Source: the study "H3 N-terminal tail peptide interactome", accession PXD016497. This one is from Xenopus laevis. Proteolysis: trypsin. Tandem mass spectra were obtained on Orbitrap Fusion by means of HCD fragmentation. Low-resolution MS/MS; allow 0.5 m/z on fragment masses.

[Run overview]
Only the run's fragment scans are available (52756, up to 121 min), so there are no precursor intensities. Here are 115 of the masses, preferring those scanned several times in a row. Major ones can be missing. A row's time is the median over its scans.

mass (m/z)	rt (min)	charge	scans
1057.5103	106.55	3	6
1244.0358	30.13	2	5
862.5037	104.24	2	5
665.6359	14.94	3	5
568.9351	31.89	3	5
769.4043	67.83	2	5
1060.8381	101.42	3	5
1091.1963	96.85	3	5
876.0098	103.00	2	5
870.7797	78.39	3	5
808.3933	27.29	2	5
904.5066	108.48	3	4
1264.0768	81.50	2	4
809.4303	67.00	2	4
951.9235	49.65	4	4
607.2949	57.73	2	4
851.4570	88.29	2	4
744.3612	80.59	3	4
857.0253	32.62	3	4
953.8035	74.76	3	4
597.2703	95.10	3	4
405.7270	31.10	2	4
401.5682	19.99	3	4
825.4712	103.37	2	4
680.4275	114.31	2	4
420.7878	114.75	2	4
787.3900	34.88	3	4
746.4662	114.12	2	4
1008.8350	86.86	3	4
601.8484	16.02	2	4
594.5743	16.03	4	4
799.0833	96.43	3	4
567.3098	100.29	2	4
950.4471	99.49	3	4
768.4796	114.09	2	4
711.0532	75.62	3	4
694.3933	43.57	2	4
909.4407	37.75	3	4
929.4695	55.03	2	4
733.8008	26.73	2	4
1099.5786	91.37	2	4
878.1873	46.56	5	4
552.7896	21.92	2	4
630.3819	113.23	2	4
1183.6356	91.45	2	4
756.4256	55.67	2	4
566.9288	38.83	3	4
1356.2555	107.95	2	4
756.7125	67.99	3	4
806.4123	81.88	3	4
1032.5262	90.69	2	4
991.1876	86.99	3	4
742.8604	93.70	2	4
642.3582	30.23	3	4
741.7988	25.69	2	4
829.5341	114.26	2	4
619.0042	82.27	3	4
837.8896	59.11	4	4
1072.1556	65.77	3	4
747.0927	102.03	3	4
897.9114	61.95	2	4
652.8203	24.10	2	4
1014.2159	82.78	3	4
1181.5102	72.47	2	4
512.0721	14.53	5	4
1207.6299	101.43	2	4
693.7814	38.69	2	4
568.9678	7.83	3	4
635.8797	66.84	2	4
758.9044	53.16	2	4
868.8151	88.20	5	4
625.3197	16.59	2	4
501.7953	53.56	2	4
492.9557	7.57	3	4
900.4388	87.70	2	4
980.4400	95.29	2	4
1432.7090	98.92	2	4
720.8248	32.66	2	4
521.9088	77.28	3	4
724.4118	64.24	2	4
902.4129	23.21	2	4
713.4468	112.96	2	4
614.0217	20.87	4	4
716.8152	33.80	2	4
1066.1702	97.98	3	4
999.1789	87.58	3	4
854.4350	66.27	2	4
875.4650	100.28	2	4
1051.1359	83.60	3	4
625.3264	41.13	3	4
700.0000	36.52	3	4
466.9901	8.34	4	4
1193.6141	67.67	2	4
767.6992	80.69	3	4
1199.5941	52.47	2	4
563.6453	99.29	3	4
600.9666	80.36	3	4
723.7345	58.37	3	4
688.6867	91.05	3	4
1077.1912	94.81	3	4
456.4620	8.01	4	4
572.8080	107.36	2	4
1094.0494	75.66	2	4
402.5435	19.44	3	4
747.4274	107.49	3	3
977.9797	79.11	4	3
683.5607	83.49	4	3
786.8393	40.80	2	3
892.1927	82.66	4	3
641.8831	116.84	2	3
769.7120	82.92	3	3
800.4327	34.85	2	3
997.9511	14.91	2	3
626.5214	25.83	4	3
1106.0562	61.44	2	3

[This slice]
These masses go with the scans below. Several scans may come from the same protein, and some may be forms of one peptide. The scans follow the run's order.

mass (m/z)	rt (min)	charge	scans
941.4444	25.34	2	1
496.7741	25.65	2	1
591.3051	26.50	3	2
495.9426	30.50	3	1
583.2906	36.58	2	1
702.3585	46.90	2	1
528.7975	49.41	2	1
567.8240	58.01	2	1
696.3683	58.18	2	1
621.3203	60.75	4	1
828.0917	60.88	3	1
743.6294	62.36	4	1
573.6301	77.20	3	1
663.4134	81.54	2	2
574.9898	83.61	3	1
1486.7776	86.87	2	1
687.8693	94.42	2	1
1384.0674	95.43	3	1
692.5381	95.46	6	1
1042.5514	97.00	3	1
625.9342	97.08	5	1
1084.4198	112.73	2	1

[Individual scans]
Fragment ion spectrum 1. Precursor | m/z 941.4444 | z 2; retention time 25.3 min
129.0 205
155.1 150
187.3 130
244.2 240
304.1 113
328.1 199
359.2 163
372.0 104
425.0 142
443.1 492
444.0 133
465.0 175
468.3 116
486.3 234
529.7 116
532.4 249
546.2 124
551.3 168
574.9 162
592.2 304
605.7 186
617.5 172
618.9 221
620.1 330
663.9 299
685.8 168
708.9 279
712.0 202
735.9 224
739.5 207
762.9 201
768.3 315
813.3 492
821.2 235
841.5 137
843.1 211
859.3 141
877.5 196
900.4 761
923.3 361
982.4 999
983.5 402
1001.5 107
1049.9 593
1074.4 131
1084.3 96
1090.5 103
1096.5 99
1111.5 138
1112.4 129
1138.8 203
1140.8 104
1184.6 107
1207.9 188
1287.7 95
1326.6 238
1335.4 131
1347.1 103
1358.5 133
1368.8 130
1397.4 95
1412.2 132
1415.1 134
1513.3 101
Assigned peaks:
y2 +PK 244.2
y3 +Q 372.0
y4 +N 486.3
y9 982.4
y10 +E 1111.5
y11^2+ +K 620.1
y12 +S 1326.6
y12^2+ 663.9
b3 +(pyro)-QES 328.1
b4 +D 443.1
b8 900.4
b10 +PV 1096.5
y1-18 129.0
y7-18 768.3
b4-18 425.0
b4 isotope 444.0
y9 isotope 983.5
Peptide call: (pyro)-QESDLSKEPVGQDNQPK (99%)
Source protein: Adaptin ear-binding coat-associated protein 1 (necap1.S, A0A8J0TDM4)

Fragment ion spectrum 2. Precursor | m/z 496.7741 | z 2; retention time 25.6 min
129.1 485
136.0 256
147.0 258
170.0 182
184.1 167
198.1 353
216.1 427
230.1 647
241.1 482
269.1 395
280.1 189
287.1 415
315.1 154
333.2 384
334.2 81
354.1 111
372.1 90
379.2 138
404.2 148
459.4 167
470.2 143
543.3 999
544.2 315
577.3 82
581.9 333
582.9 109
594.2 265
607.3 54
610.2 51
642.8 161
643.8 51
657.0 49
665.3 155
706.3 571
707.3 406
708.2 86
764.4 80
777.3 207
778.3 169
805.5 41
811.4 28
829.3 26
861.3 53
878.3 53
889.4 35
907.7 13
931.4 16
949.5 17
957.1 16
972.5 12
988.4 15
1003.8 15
Assigned peaks:
y1 +K 147.0
y3 +SV 333.2
y5 +PI 543.3
y6 +Y 706.3
y6^2+ 354.1
y7 +A 777.3
y8 +T 878.3
b3 +GGT 216.1
b4 +A 287.1
y1-18 129.1
y3-18 315.1
y8-17 861.3
y9-18^2+ 459.4
b3-18 198.1
b4-18 269.1
b9-17 829.3
immonium Y 136.0
y5 isotope 544.2
Peptide call: GGTAYPISVK (99%)
Source protein: methylcrotonoyl-CoA carboxylase (LOC108714206, A0A8J1MYD4)

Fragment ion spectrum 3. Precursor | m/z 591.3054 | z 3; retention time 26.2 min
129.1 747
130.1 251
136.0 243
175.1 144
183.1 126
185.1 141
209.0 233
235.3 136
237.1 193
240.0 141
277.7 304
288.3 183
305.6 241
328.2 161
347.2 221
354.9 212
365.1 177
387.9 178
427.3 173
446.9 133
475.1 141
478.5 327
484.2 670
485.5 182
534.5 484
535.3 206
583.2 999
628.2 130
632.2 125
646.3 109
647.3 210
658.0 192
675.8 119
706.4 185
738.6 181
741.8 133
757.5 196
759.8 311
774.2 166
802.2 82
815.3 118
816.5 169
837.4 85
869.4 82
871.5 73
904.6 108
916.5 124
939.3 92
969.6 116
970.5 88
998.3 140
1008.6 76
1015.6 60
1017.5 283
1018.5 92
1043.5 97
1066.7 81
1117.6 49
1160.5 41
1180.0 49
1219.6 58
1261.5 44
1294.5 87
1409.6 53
Assigned peaks:
y1 +R 175.1
y6 646.3
y7 +K 774.2
y7^2+ 387.9
y11 1294.5
b2 +HV 237.1
b3 +Q 365.1
b3^2+ 183.1
b4 +I 478.5
b4^2+ 240.0
b6 +DL 706.4
b7 +Y 869.4
b8 +E 998.3
b3-18 347.2
a2 209.0
b10^2+ or y6-18 628.2
immonium Y 136.0
Peptide call: HVQIDLYEKEEVGGR (99%)
Source protein: Prenylcysteine oxidase 1 (pcyox1.L, A0A1L8H1E6)

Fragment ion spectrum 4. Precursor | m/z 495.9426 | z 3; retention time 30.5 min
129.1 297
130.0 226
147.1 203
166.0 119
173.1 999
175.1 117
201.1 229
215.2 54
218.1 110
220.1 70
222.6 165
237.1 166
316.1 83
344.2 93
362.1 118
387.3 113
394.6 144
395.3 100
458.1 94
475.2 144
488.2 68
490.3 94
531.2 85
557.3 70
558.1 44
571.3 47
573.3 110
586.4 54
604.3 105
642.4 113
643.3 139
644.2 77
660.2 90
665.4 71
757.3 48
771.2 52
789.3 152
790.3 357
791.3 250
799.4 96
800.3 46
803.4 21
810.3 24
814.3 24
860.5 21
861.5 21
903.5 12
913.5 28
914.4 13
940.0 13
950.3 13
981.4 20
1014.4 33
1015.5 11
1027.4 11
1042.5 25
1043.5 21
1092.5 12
Assigned peaks:
y1 +R 175.1
y2^2+ +R 166.0
y8 1042.5
b4^2+ 222.6
y4 or b5 573.3
prec-18^3+ 490.3
Peptide call: KLDSEINLQNRR (60%) or RLMGAGQKHLVM(ox)K with an M+1 precursor (10%)
Source protein: Uncharacterized protein (XELAEV_18009258mg, A0A974I096), if the peptide is right

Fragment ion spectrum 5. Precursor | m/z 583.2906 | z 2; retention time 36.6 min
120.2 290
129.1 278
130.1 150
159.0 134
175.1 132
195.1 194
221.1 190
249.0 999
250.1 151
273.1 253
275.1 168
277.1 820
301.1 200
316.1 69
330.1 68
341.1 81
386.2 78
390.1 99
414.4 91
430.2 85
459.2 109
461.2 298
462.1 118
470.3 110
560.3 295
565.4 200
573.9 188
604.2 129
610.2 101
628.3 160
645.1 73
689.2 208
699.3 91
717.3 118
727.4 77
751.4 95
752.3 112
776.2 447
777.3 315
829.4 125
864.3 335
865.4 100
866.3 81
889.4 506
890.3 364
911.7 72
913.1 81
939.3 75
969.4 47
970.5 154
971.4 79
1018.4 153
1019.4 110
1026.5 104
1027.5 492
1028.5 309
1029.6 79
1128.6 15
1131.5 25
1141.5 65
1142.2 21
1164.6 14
Assigned peaks:
y2 +QK 275.1
y4 +GE 461.2
y5 +V 560.3
y6 +E 689.2
y7 +S 776.2
y8 +L 889.4
y9 +E 1018.4
b2 +FE 277.1
b3 +L 390.1
b9 1019.4
y3-18 386.2
b4-18 459.2
a2 249.0
y4 isotope 462.1
y8 isotope 890.3
Peptide call: FELSEVGEQK (99%)
Source protein: Dynactin subunit 1 (dctn1, Q6PCJ1)

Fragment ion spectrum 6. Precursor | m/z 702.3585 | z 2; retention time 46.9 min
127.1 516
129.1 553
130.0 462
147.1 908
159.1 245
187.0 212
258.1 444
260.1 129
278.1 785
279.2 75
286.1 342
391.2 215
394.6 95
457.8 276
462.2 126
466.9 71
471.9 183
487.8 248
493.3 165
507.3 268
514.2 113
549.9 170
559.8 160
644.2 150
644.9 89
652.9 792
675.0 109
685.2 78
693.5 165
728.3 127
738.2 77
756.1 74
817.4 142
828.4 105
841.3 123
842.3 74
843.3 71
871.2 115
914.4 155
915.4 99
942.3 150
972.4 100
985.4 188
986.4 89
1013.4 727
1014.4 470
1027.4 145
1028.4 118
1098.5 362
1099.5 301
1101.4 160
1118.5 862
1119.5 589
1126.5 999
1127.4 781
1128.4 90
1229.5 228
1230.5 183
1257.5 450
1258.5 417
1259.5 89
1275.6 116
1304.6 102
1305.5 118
Assigned peaks:
y1 +K 147.1
y3 +DE 391.2
y4 +A 462.2
y7 +QKV 817.4
y12 1275.6
b2 +KE 258.1
b9 942.3
b9^2+ 471.9
b10 +A 1013.4
b10^2+ 507.3
b12 +DE 1257.5
y1-18 129.1
prec-18^2+ 693.5
b10 isotope 1014.4
b12 isotope 1258.5
Peptide call: KEGGSQQKVADEK (65%) or KRM(ox)GPGATAGGQEK (10%)
Source protein: Golgin subfamily A member 4 isoform X1 (golga4.L, A0A8J1KZ94), if the peptide is right

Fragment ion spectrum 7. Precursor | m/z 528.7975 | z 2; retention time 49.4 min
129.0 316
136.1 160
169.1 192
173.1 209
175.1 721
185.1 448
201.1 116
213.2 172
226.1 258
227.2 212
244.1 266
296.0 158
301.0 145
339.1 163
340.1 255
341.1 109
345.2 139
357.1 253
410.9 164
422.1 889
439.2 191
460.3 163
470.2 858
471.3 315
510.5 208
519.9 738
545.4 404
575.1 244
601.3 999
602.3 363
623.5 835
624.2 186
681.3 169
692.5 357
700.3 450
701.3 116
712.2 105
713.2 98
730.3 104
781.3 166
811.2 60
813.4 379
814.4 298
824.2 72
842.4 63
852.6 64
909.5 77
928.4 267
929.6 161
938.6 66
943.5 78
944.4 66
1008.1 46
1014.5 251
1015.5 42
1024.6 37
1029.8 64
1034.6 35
Assigned peaks:
y1 +R 175.1
y4 +PVV 470.2
y5 +M 601.3
y5^2+ 301.0
y6 +V 700.3
y7 +L 813.4
y8 +D 928.4
b2 +QD 244.1
b3 +L 357.1
b2-18 226.1
b3-18 339.1
b3-17 340.1
b4-17 439.2
prec-18^2+ 519.9
y4 isotope 471.3
y5 isotope 602.3
y6 isotope 701.3
y8 isotope 929.6
Peptide call: QDLVMPVVR (99%)
Source protein: DNA polymerase (pold1.L, Q642R8)

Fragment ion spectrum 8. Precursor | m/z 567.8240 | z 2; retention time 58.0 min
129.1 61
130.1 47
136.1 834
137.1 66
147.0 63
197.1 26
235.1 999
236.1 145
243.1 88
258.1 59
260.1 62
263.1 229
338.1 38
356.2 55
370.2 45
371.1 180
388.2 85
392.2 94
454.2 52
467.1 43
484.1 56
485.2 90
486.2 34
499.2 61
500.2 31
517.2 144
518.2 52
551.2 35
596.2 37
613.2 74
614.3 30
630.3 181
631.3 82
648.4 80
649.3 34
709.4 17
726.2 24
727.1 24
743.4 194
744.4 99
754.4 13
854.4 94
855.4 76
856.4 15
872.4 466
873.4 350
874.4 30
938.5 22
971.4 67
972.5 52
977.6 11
Assigned peaks:
y1 +K 147.0
y2 +I 260.1
y3 +Q 388.2
y4 +E 517.2
y5 +L 630.3
y6 +L 743.4
y7 +E 872.4
b2 +YV 263.1
b3 +E 392.2
y1-18 129.1
y2-17 243.1
y3-18 370.2
y3-17 371.1
y4-18 499.2
y5-17 613.2
y7-18 854.4
a2 235.1
y4 isotope 518.2
y5-17 isotope 614.3
y5 isotope 631.3
y6 isotope 744.4
Peptide call: YVELLEQIK (99%)
Source protein: methylcrotonoyl-CoA carboxylase (LOC108714206, A0A8J1MYD4)

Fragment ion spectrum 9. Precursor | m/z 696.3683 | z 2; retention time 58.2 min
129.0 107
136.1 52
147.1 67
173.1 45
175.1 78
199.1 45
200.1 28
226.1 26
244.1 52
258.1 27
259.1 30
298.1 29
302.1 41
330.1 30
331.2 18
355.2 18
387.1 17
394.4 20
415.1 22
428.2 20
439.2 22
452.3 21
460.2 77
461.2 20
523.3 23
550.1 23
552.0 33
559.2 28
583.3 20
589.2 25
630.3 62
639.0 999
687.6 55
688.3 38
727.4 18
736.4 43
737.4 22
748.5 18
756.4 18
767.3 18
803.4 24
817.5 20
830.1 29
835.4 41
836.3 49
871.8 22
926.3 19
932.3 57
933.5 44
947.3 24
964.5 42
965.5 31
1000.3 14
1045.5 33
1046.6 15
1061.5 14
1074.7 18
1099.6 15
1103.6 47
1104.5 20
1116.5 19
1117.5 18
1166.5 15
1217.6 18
Assigned peaks:
y1 +R 175.1
y4 +LAT 460.2
y5 +E 589.2
y6 +F 736.4
y7 +V 835.4
y8 +E 964.5
y11^2+ +GVR 639.0
b2 +DG 173.1
b4 +VR 428.2
b7 +EVF 803.4
b8 +E 932.3
b9 +L 1045.5
b10 +A 1116.5
b11 +T 1217.6
y2-18 258.1
y2-17 259.1
y3-17 330.1
y7-18 817.5
y9-17 1103.6
a3 244.1
y4 isotope 461.2
y6 isotope 737.4
y8 isotope 965.5
b9 isotope 1046.6
y9-17 isotope 1104.5
Peptide call: DGVREVFELATR (99%)
Source protein: MGC64296 protein (rhoa.L, Q7SZA9)

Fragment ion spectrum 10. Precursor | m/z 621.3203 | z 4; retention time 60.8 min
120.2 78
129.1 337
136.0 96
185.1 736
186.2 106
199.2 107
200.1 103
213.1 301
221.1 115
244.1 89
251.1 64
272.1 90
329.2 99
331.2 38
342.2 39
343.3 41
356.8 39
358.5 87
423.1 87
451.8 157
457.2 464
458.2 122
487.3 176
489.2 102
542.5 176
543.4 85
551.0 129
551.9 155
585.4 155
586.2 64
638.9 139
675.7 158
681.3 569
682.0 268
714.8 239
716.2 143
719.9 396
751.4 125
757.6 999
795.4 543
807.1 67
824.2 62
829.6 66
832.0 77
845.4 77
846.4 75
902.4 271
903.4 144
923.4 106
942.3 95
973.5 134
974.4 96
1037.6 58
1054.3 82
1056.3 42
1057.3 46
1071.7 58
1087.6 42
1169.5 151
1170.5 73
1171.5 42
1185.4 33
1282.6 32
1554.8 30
Assigned peaks:
y4 457.2
y5 +K 585.4
y7 +EM 845.4
y8 +G 902.4
y8^2+ 451.8
y9 +A 973.5
y9^2+ 487.3
y10^2+ +Q 551.0
y14^2+ 829.6
y17^3+ +VRE 681.3
y18^3+ +D 719.9
y19^3+ +I 757.6
y20^3+ +L 795.4
b2 +VL 213.1
b4^2+ +ID 221.1
y1-18 129.1
y3-18 342.2
y10-18^2+ 542.5
a2 185.1
y7^2+ or b4-18 423.1
immonium F 120.2
immonium Y 136.0
y4 isotope 458.2
y8 isotope 903.4
y9 isotope 974.4
Peptide call: VLIDVREYFMDQAGEMKPGRK (99%)
Source protein: Activated RNA polymerase II transcriptional coactivator p15 (sub1.S, A0A1L8HRX1)

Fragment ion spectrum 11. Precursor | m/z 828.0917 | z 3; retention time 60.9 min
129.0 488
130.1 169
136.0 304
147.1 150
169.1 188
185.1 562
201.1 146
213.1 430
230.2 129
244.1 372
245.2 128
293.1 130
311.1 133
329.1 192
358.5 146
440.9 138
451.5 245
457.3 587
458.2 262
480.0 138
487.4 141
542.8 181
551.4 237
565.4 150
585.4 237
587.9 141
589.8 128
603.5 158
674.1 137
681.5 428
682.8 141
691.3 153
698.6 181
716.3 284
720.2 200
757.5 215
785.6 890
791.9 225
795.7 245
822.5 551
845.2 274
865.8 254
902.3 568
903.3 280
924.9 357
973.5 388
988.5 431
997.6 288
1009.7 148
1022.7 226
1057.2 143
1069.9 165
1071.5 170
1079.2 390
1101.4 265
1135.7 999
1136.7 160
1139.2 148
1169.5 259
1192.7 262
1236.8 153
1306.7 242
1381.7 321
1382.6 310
The same neutral mass as scan 10, at another charge and at about the same time. Shared peaks include that scan's y4, y5, y8, y9, y9^2+, y10^2+, y17^3+ and y19^3+.
Assigned peaks:
y1 +K 147.1
y4 +PGR 457.3
y5 +K 585.4
y6 +M 716.3
y8 +GE 902.3
y9 +A 973.5
y9^2+ 487.4
y10 +Q 1101.4
y10^2+ 551.4
y17^3+ 681.5
y18^2+ +D 1079.2
y19^3+ +I 757.5
b2 +VL 213.1
b8 988.5
b11 +FMD 1381.7
b11^2+ 691.3
y1-18 129.0
y18-18^2+ 1069.9
a2 185.1
b11-17^2+ or b11-18^2+ 682.8
y19^2+ or b9 1135.7
immonium Y 136.0
y8 isotope 903.3
b11 isotope 1382.6
Peptide call: VLIDVREYFMDQAGEMKPGRK (99%)
Source protein: Activated RNA polymerase II transcriptional coactivator p15 (sub1.S, A0A1L8HRX1)

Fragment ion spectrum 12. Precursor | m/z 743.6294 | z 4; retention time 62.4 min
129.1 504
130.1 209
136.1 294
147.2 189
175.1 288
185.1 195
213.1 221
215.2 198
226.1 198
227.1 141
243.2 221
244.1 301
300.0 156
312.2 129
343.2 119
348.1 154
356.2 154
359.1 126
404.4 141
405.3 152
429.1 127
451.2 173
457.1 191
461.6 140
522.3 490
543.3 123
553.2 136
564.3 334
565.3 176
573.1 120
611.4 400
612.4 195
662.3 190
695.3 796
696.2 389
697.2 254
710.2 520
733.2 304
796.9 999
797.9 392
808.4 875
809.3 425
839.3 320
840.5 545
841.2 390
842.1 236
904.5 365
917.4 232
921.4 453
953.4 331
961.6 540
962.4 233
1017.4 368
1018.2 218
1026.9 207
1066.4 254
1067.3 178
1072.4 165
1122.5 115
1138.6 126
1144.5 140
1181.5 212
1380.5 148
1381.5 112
Assigned peaks:
y1 +R 175.1
y3^2+ +LH 213.1
y4 +P 522.3
y6 +ST 710.2
y7 +E 839.3
y9 +NL 1066.4
y10 +D 1181.5
y12 +AK 1380.5
y15^2+ +SPD 840.5
y17^2+ +GA 904.5
y18^2+ +N 961.6
y23^3+ 841.2
b4 451.2
b4^2+ 226.1
b5 +L 564.3
b6 +M 695.3
b6^2+ 348.1
b7 +L 808.4
b8 +L 921.4
b11^2+ +ENG 611.4
b18^2+ 953.4
b21-18^2+ 1122.5
y2 or y5^2+ 312.2
b6 isotope 696.2
b7 isotope 809.3
y9 isotope 1067.3
y12 isotope 1381.5
Peptide call: HEIALMLLENGASPDAKDNLESTPLHR (99%)
Source protein: 26S proteasome non-ATPase regulatory subunit 10 (XELAEV_18042144mg, A0A974C393)

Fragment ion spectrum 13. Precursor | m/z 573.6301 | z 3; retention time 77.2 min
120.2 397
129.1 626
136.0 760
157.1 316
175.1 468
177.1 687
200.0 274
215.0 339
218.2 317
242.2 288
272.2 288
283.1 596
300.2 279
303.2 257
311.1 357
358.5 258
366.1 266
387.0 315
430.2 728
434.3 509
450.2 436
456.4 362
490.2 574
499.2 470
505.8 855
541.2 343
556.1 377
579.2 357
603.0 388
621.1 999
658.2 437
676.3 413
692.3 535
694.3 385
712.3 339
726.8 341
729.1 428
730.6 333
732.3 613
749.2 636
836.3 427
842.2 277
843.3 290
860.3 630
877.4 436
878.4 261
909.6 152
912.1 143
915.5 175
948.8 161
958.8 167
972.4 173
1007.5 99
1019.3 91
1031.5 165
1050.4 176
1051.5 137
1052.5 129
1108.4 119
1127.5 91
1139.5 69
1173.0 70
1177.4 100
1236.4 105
Assigned peaks:
y2 +AK 218.2
y5 +SAN 490.2
y6 +M 621.1
y6^2+ 311.1
y7 +Q 749.2
y8 +Q 877.4
b4 430.2
b5^2+ +L 272.2
b6 +D 658.2
b7 +A 729.1
b8 +L 842.2
b13^2+ 694.3
y1-18 129.1
y2-18 200.0
y9-18 972.4
y8 isotope 878.4
Peptide call: TSQLLDALQQMSANAK (99%)
Source protein: Dynactin subunit 1 (dctn1, Q6PCJ1)

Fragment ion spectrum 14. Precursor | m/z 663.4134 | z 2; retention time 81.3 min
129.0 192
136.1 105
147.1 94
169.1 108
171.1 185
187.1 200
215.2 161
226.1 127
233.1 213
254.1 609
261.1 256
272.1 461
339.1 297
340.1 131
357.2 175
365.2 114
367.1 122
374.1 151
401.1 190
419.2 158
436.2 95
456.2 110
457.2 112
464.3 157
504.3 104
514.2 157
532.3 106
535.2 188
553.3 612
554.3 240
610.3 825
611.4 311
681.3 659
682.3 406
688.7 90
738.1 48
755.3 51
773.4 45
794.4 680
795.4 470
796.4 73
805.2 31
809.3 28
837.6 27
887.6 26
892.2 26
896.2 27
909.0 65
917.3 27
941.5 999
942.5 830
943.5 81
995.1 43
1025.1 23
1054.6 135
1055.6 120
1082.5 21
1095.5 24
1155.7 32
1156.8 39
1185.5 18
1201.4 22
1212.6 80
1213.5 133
Assigned peaks:
y1 +K 147.1
y4 +PLV 456.2
y5 +P 553.3
y6 +G 610.3
y7 +A 681.3
y8 +L 794.4
y9 +F 941.5
y10 +I 1054.6
y11 +T 1155.7
y12 +G 1212.6
b2 +IG 171.1
b3 +T 272.1
b5 +IF 532.3
b8 +LAG 773.4
y1-18 129.0
y5-18 535.2
b3-18 254.1
b4-18 367.1
b5-18 514.2
b8-18 755.3
a4 357.2
a5 504.3
y5 isotope 554.3
y6 isotope 611.4
Peptide call: IGTIFLAGPPLVK (99%)
Source protein: methylcrotonoyl-CoA carboxylase (LOC108714206, A0A8J1MYD4)

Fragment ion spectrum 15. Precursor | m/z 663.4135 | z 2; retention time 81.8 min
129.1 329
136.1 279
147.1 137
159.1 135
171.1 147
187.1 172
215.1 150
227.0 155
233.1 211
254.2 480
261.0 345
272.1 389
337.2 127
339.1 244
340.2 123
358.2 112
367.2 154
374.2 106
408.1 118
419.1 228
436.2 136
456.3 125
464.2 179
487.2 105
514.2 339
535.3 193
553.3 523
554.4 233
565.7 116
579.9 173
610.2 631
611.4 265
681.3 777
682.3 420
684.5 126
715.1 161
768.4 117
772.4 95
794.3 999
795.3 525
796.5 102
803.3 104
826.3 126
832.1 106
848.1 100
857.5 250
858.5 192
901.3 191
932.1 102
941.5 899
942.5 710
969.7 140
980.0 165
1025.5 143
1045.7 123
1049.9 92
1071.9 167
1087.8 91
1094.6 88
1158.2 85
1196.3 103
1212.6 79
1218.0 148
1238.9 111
The same precursor as scan 14. Recurring here: scan 14's y1, y4, y5, y6, y7, y8, y9 and y12.
Assigned peaks:
y1 +K 147.1
y4 +PLV 456.3
y5 +P 553.3
y6 +G 610.2
y7 +A 681.3
y8 +L 794.3
y9 +F 941.5
y12 +GTI 1212.6
b2 +IG 171.1
b3 +T 272.1
y1-18 129.1
y5-18 535.3
b4-18 367.2
b5-18 514.2
y5 isotope 554.4
y6 isotope 611.4
y7 isotope 682.3
y8 isotope 795.3
Peptide call: IGTIFLAGPPLVK (99%)
Source protein: methylcrotonoyl-CoA carboxylase (LOC108714206, A0A8J1MYD4)

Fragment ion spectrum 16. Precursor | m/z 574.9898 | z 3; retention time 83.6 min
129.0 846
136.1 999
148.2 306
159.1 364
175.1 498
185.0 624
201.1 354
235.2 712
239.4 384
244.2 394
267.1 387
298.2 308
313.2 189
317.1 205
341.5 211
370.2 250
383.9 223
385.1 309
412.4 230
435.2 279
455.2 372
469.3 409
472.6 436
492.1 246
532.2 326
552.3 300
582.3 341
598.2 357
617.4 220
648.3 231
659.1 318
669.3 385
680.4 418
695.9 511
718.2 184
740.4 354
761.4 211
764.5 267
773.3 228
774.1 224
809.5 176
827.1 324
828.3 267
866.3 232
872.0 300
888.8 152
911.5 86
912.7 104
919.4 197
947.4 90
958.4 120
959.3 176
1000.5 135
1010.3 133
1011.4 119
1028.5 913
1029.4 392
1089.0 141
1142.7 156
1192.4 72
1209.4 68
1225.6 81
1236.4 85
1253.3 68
Assigned peaks:
y1 +R 175.1
y3 +FL 435.2
y4 +Y 598.2
y5 +A 669.3
y6 +A 740.4
y10 1028.5
b2 +IA 185.0
b3 +I 298.2
b7 582.3
b10 +IGG 809.5
b12^2+ +SS 492.1
b16^2+ 718.2
y16-17^2+ or y16-18^2+ 761.4
immonium Y 136.1
y10 isotope 1029.4
Peptide call: IAIVGAGIGGSSAAYFLR (99%)
Source protein: Prenylcysteine oxidase 1 (pcyox1.L, A0A1L8H1E6)

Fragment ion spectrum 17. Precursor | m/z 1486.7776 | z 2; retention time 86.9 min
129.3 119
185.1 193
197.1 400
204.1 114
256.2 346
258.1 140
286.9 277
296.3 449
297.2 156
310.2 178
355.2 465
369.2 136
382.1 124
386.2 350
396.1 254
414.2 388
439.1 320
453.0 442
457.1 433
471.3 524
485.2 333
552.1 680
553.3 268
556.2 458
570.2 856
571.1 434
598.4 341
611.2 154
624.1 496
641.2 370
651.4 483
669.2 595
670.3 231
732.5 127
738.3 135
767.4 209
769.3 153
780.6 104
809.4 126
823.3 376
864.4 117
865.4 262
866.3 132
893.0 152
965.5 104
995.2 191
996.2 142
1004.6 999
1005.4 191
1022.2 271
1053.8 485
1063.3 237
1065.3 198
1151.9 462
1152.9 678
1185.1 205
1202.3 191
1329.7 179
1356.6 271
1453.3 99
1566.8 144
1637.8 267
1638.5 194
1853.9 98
Assigned peaks: no assignments
Peptide call: no confident match

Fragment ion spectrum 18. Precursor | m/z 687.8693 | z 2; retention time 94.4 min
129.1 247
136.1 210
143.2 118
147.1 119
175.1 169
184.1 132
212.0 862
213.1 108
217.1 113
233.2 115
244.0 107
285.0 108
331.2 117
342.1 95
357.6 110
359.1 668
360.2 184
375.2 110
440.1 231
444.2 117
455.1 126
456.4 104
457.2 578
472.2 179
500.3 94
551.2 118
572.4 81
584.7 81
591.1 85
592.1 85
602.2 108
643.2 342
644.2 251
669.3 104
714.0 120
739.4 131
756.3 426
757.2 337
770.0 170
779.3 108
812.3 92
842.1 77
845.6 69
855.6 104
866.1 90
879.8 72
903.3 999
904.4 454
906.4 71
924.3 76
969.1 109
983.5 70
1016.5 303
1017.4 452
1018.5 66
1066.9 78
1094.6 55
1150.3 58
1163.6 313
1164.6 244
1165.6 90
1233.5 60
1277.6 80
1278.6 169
Assigned peaks:
y1 +R 175.1
y3 +NA 360.2
y4 +P 457.2
y5 +W 643.2
y6 +L 756.3
y7 +F 903.3
y8 +L 1016.5
y9 +F 1163.6
y10 +N 1277.6
b2 +PN 212.0
b3 +F 359.1
b4 +L 472.2
y4-17 440.1
b4-17 455.1
b5-17 602.2
a2 184.1
a3 331.2
a4 444.2
b3-17 or y3-18 342.1
y7 isotope 904.4
y9 isotope 1164.6
Peptide call: PNFLFLWPNAR (99%)
Source protein: methylcrotonoyl-CoA carboxylase (LOC108714206, A0A8J1MYD4)

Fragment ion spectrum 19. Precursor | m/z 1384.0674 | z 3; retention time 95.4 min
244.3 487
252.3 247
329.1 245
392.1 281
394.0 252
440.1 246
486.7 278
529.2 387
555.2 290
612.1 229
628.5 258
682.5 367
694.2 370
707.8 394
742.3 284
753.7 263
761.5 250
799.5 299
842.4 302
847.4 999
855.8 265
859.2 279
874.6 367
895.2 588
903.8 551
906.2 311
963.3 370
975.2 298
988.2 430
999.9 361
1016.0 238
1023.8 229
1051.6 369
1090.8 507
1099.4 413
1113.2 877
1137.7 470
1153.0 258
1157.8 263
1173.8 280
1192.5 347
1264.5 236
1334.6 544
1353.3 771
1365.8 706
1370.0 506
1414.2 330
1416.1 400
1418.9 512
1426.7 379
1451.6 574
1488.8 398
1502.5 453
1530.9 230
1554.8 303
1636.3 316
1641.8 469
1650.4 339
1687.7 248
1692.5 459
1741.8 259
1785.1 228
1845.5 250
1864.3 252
Assigned peaks:
y5 555.2
y8 +PDK 895.2
y13^2+ 742.3
y15^2+ +PL 847.4
y30^2+ 1641.8
b3 +AQE 329.1
b10 1137.7
b14^2+ 799.5
b15^2+ +L 855.8
b17^2+ +VD 963.3
b21^2+ 1099.4
b25^2+ 1334.6
b29^2+ 1554.8
Peptide call: AQEIAIQNRLPTVYLVDSGGAFLPLQAELFPDKQ(deam)HGGR (35%) or AQEIAIQNRLPTVYLVDSGGAFLPLQAELFPDKQHGGR with an M+1 precursor (25%)
Source protein: methylcrotonoyl-CoA carboxylase (LOC108714206, A0A8J1MYD4), if the peptide is right

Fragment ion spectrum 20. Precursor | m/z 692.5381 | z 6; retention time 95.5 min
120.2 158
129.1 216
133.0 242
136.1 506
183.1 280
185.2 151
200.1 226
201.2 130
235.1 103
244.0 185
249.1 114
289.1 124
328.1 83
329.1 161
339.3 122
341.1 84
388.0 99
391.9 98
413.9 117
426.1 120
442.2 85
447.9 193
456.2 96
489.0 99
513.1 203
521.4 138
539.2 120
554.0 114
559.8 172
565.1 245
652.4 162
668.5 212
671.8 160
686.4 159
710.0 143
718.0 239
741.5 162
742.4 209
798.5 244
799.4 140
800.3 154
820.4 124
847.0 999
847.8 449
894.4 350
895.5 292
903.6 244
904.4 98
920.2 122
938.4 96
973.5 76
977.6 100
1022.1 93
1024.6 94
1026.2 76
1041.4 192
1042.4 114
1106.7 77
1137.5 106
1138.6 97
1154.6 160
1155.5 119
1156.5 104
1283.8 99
Assigned peaks:
y3 +GGR 289.1
y4 +H 426.1
y8 894.4
y8^2+ 447.9
y9^2+ +F 521.4
y10 +L 1154.6
y14^2+ 798.5
y15^2+ +P 847.0
y16^2+ +L 903.6
b2 +AQ 200.1
b3 +E 329.1
b4 +I 442.2
b9 1024.6
b12^2+ +LPT 668.5
b13^2+ +V 718.0
b2-17 183.1
b19-18^2+ 1026.2
b5 or b9^2+ 513.1
y9 or y19^2+ 1041.4
b10 or y10-17 1137.5
immonium F 120.2
immonium Y 136.1
y10 isotope 1155.5
Peptide call: AQEIAIQNRLPTVYLVDSGGAFLPLQAELFPDKQHGGR with an M+1 precursor (99%)
Source protein: methylcrotonoyl-CoA carboxylase (LOC108714206, A0A8J1MYD4)

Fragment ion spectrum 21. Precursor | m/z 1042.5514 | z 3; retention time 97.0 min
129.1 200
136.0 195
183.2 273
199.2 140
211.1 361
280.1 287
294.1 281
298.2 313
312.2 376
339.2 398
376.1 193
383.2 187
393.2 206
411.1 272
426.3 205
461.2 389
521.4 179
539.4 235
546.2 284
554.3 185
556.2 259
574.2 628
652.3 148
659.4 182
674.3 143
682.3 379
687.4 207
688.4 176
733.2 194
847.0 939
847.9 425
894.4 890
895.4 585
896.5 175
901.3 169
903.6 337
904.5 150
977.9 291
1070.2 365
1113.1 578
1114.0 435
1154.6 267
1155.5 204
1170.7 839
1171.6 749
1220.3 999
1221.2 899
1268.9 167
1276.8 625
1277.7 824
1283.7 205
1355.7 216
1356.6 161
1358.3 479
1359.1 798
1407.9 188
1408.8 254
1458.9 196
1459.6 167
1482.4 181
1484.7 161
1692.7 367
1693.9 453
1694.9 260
Assigned peaks:
y4 426.3
y5 +Q 554.3
y6 +K 682.3
y8 +PD 894.4
y9^2+ +F 521.4
y10 +L 1154.6
y11 +E 1283.7
y15 1692.7
y15^2+ 847.0
y16^2+ +L 903.6
y21^2+ 1113.1
y22^2+ +D 1170.7
y23^2+ +V 1220.3
y24^2+ +L 1276.8
y25^2+ +Y 1358.3
y26^2+ +V 1407.9
b2 +LP 211.1
b3 +T 312.2
b4 +V 411.1
b5 +Y 574.2
b6 +L 687.4
b8 +VD 901.3
b3-18 294.1
b4-18 393.2
b5-18 556.2
b24-18^2+ 1277.7
a4 383.2
a5 546.2
a6 659.4
immonium Y 136.0
y8 isotope 895.4
y15 isotope 1693.9
Peptide call: LPTVYLVDSGGAFLPLQAELFPDKQHGGR (99%)
Source protein: methylcrotonoyl-CoA carboxylase (LOC108714206, A0A8J1MYD4)

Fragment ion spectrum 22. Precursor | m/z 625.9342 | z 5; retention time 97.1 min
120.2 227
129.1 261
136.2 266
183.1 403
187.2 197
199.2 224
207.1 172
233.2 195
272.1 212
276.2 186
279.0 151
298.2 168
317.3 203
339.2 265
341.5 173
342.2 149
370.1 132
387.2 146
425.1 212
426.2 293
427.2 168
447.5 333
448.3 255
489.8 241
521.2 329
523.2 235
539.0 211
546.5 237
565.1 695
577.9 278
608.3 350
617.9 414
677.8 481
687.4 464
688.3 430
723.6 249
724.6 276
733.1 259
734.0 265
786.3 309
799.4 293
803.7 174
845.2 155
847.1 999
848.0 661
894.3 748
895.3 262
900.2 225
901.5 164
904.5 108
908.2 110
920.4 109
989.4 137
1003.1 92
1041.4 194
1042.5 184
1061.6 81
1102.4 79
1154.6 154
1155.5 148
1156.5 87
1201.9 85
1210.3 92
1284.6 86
The same neutral mass as scan 21, in a different charge state and at about the same time. Shared peaks include scan 21's b6, b8, y4, y8, y9^2+, y10 and y15^2+.
Assigned peaks:
y4 426.2
y8 894.3
y9^2+ +F 521.2
y10 +L 1154.6
y10^2+ 577.9
y12^2+ +AE 677.8
y15^2+ +PLQ 847.1
y15^3+ 565.1
b6 687.4
b7 +V 786.3
b8 +D 901.5
b11 +SGG 1102.4
y3-17 272.1
a2 183.1
y9 or y19^2+ 1041.4
immonium F 120.2
immonium Y 136.2
y8 isotope 895.3
Peptide call: LPTVYLVDSGGAFLPLQAELFPDKQHGGR (90%)
Source protein: methylcrotonoyl-CoA carboxylase (LOC108714206, A0A8J1MYD4)

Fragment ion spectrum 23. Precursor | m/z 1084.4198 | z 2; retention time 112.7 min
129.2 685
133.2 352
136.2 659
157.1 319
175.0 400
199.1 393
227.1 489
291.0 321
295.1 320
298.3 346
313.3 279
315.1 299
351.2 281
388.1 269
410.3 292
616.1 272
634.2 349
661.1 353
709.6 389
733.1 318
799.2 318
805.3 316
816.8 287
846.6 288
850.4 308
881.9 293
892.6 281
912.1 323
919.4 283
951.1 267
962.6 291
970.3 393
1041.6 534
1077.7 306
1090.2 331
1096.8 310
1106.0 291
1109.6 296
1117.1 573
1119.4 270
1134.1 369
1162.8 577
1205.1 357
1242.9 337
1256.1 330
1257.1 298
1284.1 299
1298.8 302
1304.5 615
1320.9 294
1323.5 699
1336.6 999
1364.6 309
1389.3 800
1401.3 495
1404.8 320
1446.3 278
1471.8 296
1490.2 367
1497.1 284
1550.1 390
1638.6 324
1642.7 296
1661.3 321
Assigned peaks: no assignments
Peptide call: no peptide assigned

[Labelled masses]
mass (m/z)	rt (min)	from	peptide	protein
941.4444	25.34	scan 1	(pyro)-QESDLSKEPVGQDNQPK	necap1.S
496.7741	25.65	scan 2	GGTAYPISVK	methylcrotonoyl-CoA carboxylase (A0A8J1MYD4)
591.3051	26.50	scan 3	HVQIDLYEKEEVGGR	pcyox1.L
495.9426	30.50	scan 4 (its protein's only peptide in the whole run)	KLDSEINLQNRR (uncertain)	Uncharacterized protein (A0A974I096), if the peptide is right (rests on one peptide)
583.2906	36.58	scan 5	FELSEVGEQK	dctn1
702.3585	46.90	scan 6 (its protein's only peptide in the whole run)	KEGGSQQKVADEK (uncertain)	golga4.L, if the peptide is right (rests on one peptide)
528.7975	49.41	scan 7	QDLVMPVVR	pold1.L
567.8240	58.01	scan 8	YVELLEQIK	methylcrotonoyl-CoA carboxylase (A0A8J1MYD4)
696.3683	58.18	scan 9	DGVREVFELATR	rhoa.L
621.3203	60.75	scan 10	VLIDVREYFMDQAGEMKPGRK	sub1.S
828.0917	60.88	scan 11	VLIDVREYFMDQAGEMKPGRK	sub1.S
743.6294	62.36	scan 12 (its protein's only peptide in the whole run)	HEIALMLLENGASPDAKDNLESTPLHR	26S proteasome non-ATPase regulatory subunit 10 (A0A974C393) (rests on one peptide)
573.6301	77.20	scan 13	TSQLLDALQQMSANAK	dctn1
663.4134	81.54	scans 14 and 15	IGTIFLAGPPLVK	methylcrotonoyl-CoA carboxylase (A0A8J1MYD4)
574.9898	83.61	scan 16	IAIVGAGIGGSSAAYFLR	pcyox1.L
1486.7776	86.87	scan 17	unknown	-
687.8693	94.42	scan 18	PNFLFLWPNAR	methylcrotonoyl-CoA carboxylase (A0A8J1MYD4)
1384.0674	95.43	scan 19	AQEIAIQNRLPTVYLVDSGGAFLPLQAELFPDKQ(deam)HGGR (only a guess)	methylcrotonoyl-CoA carboxylase (A0A8J1MYD4), if the peptide is right
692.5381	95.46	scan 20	AQEIAIQNRLPTVYLVDSGGAFLPLQAELFPDKQHGGR with an M+1 precursor	methylcrotonoyl-CoA carboxylase (A0A8J1MYD4)
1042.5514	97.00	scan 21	LPTVYLVDSGGAFLPLQAELFPDKQHGGR	methylcrotonoyl-CoA carboxylase (A0A8J1MYD4)
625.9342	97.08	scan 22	LPTVYLVDSGGAFLPLQAELFPDKQHGGR	methylcrotonoyl-CoA carboxylase (A0A8J1MYD4)
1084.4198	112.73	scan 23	unknown	-

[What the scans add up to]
- Scans 2, 8, 14, 15, 18, 20, 21 and 22: 6 peptides of methylcrotonoyl-CoA carboxylase (LOC108714206, A0A8J1MYD4). These scans cover residues 62-70, 147-156, 161-198, 241-253 and 468-478 of its 572 residues. Scan 19 may belong here too.
- Scans 3 and 16: 2 peptides of Prenylcysteine oxidase 1 (pcyox1.L, A0A1L8H1E6). These scans cover residues 34-51 and 57-71 of its 502 residues.
- Scans 5 and 13: 2 peptides of Dynactin subunit 1 (dctn1, Q6PCJ1). These scans cover residues 588-597 and 1108-1123 of its 1232 residues.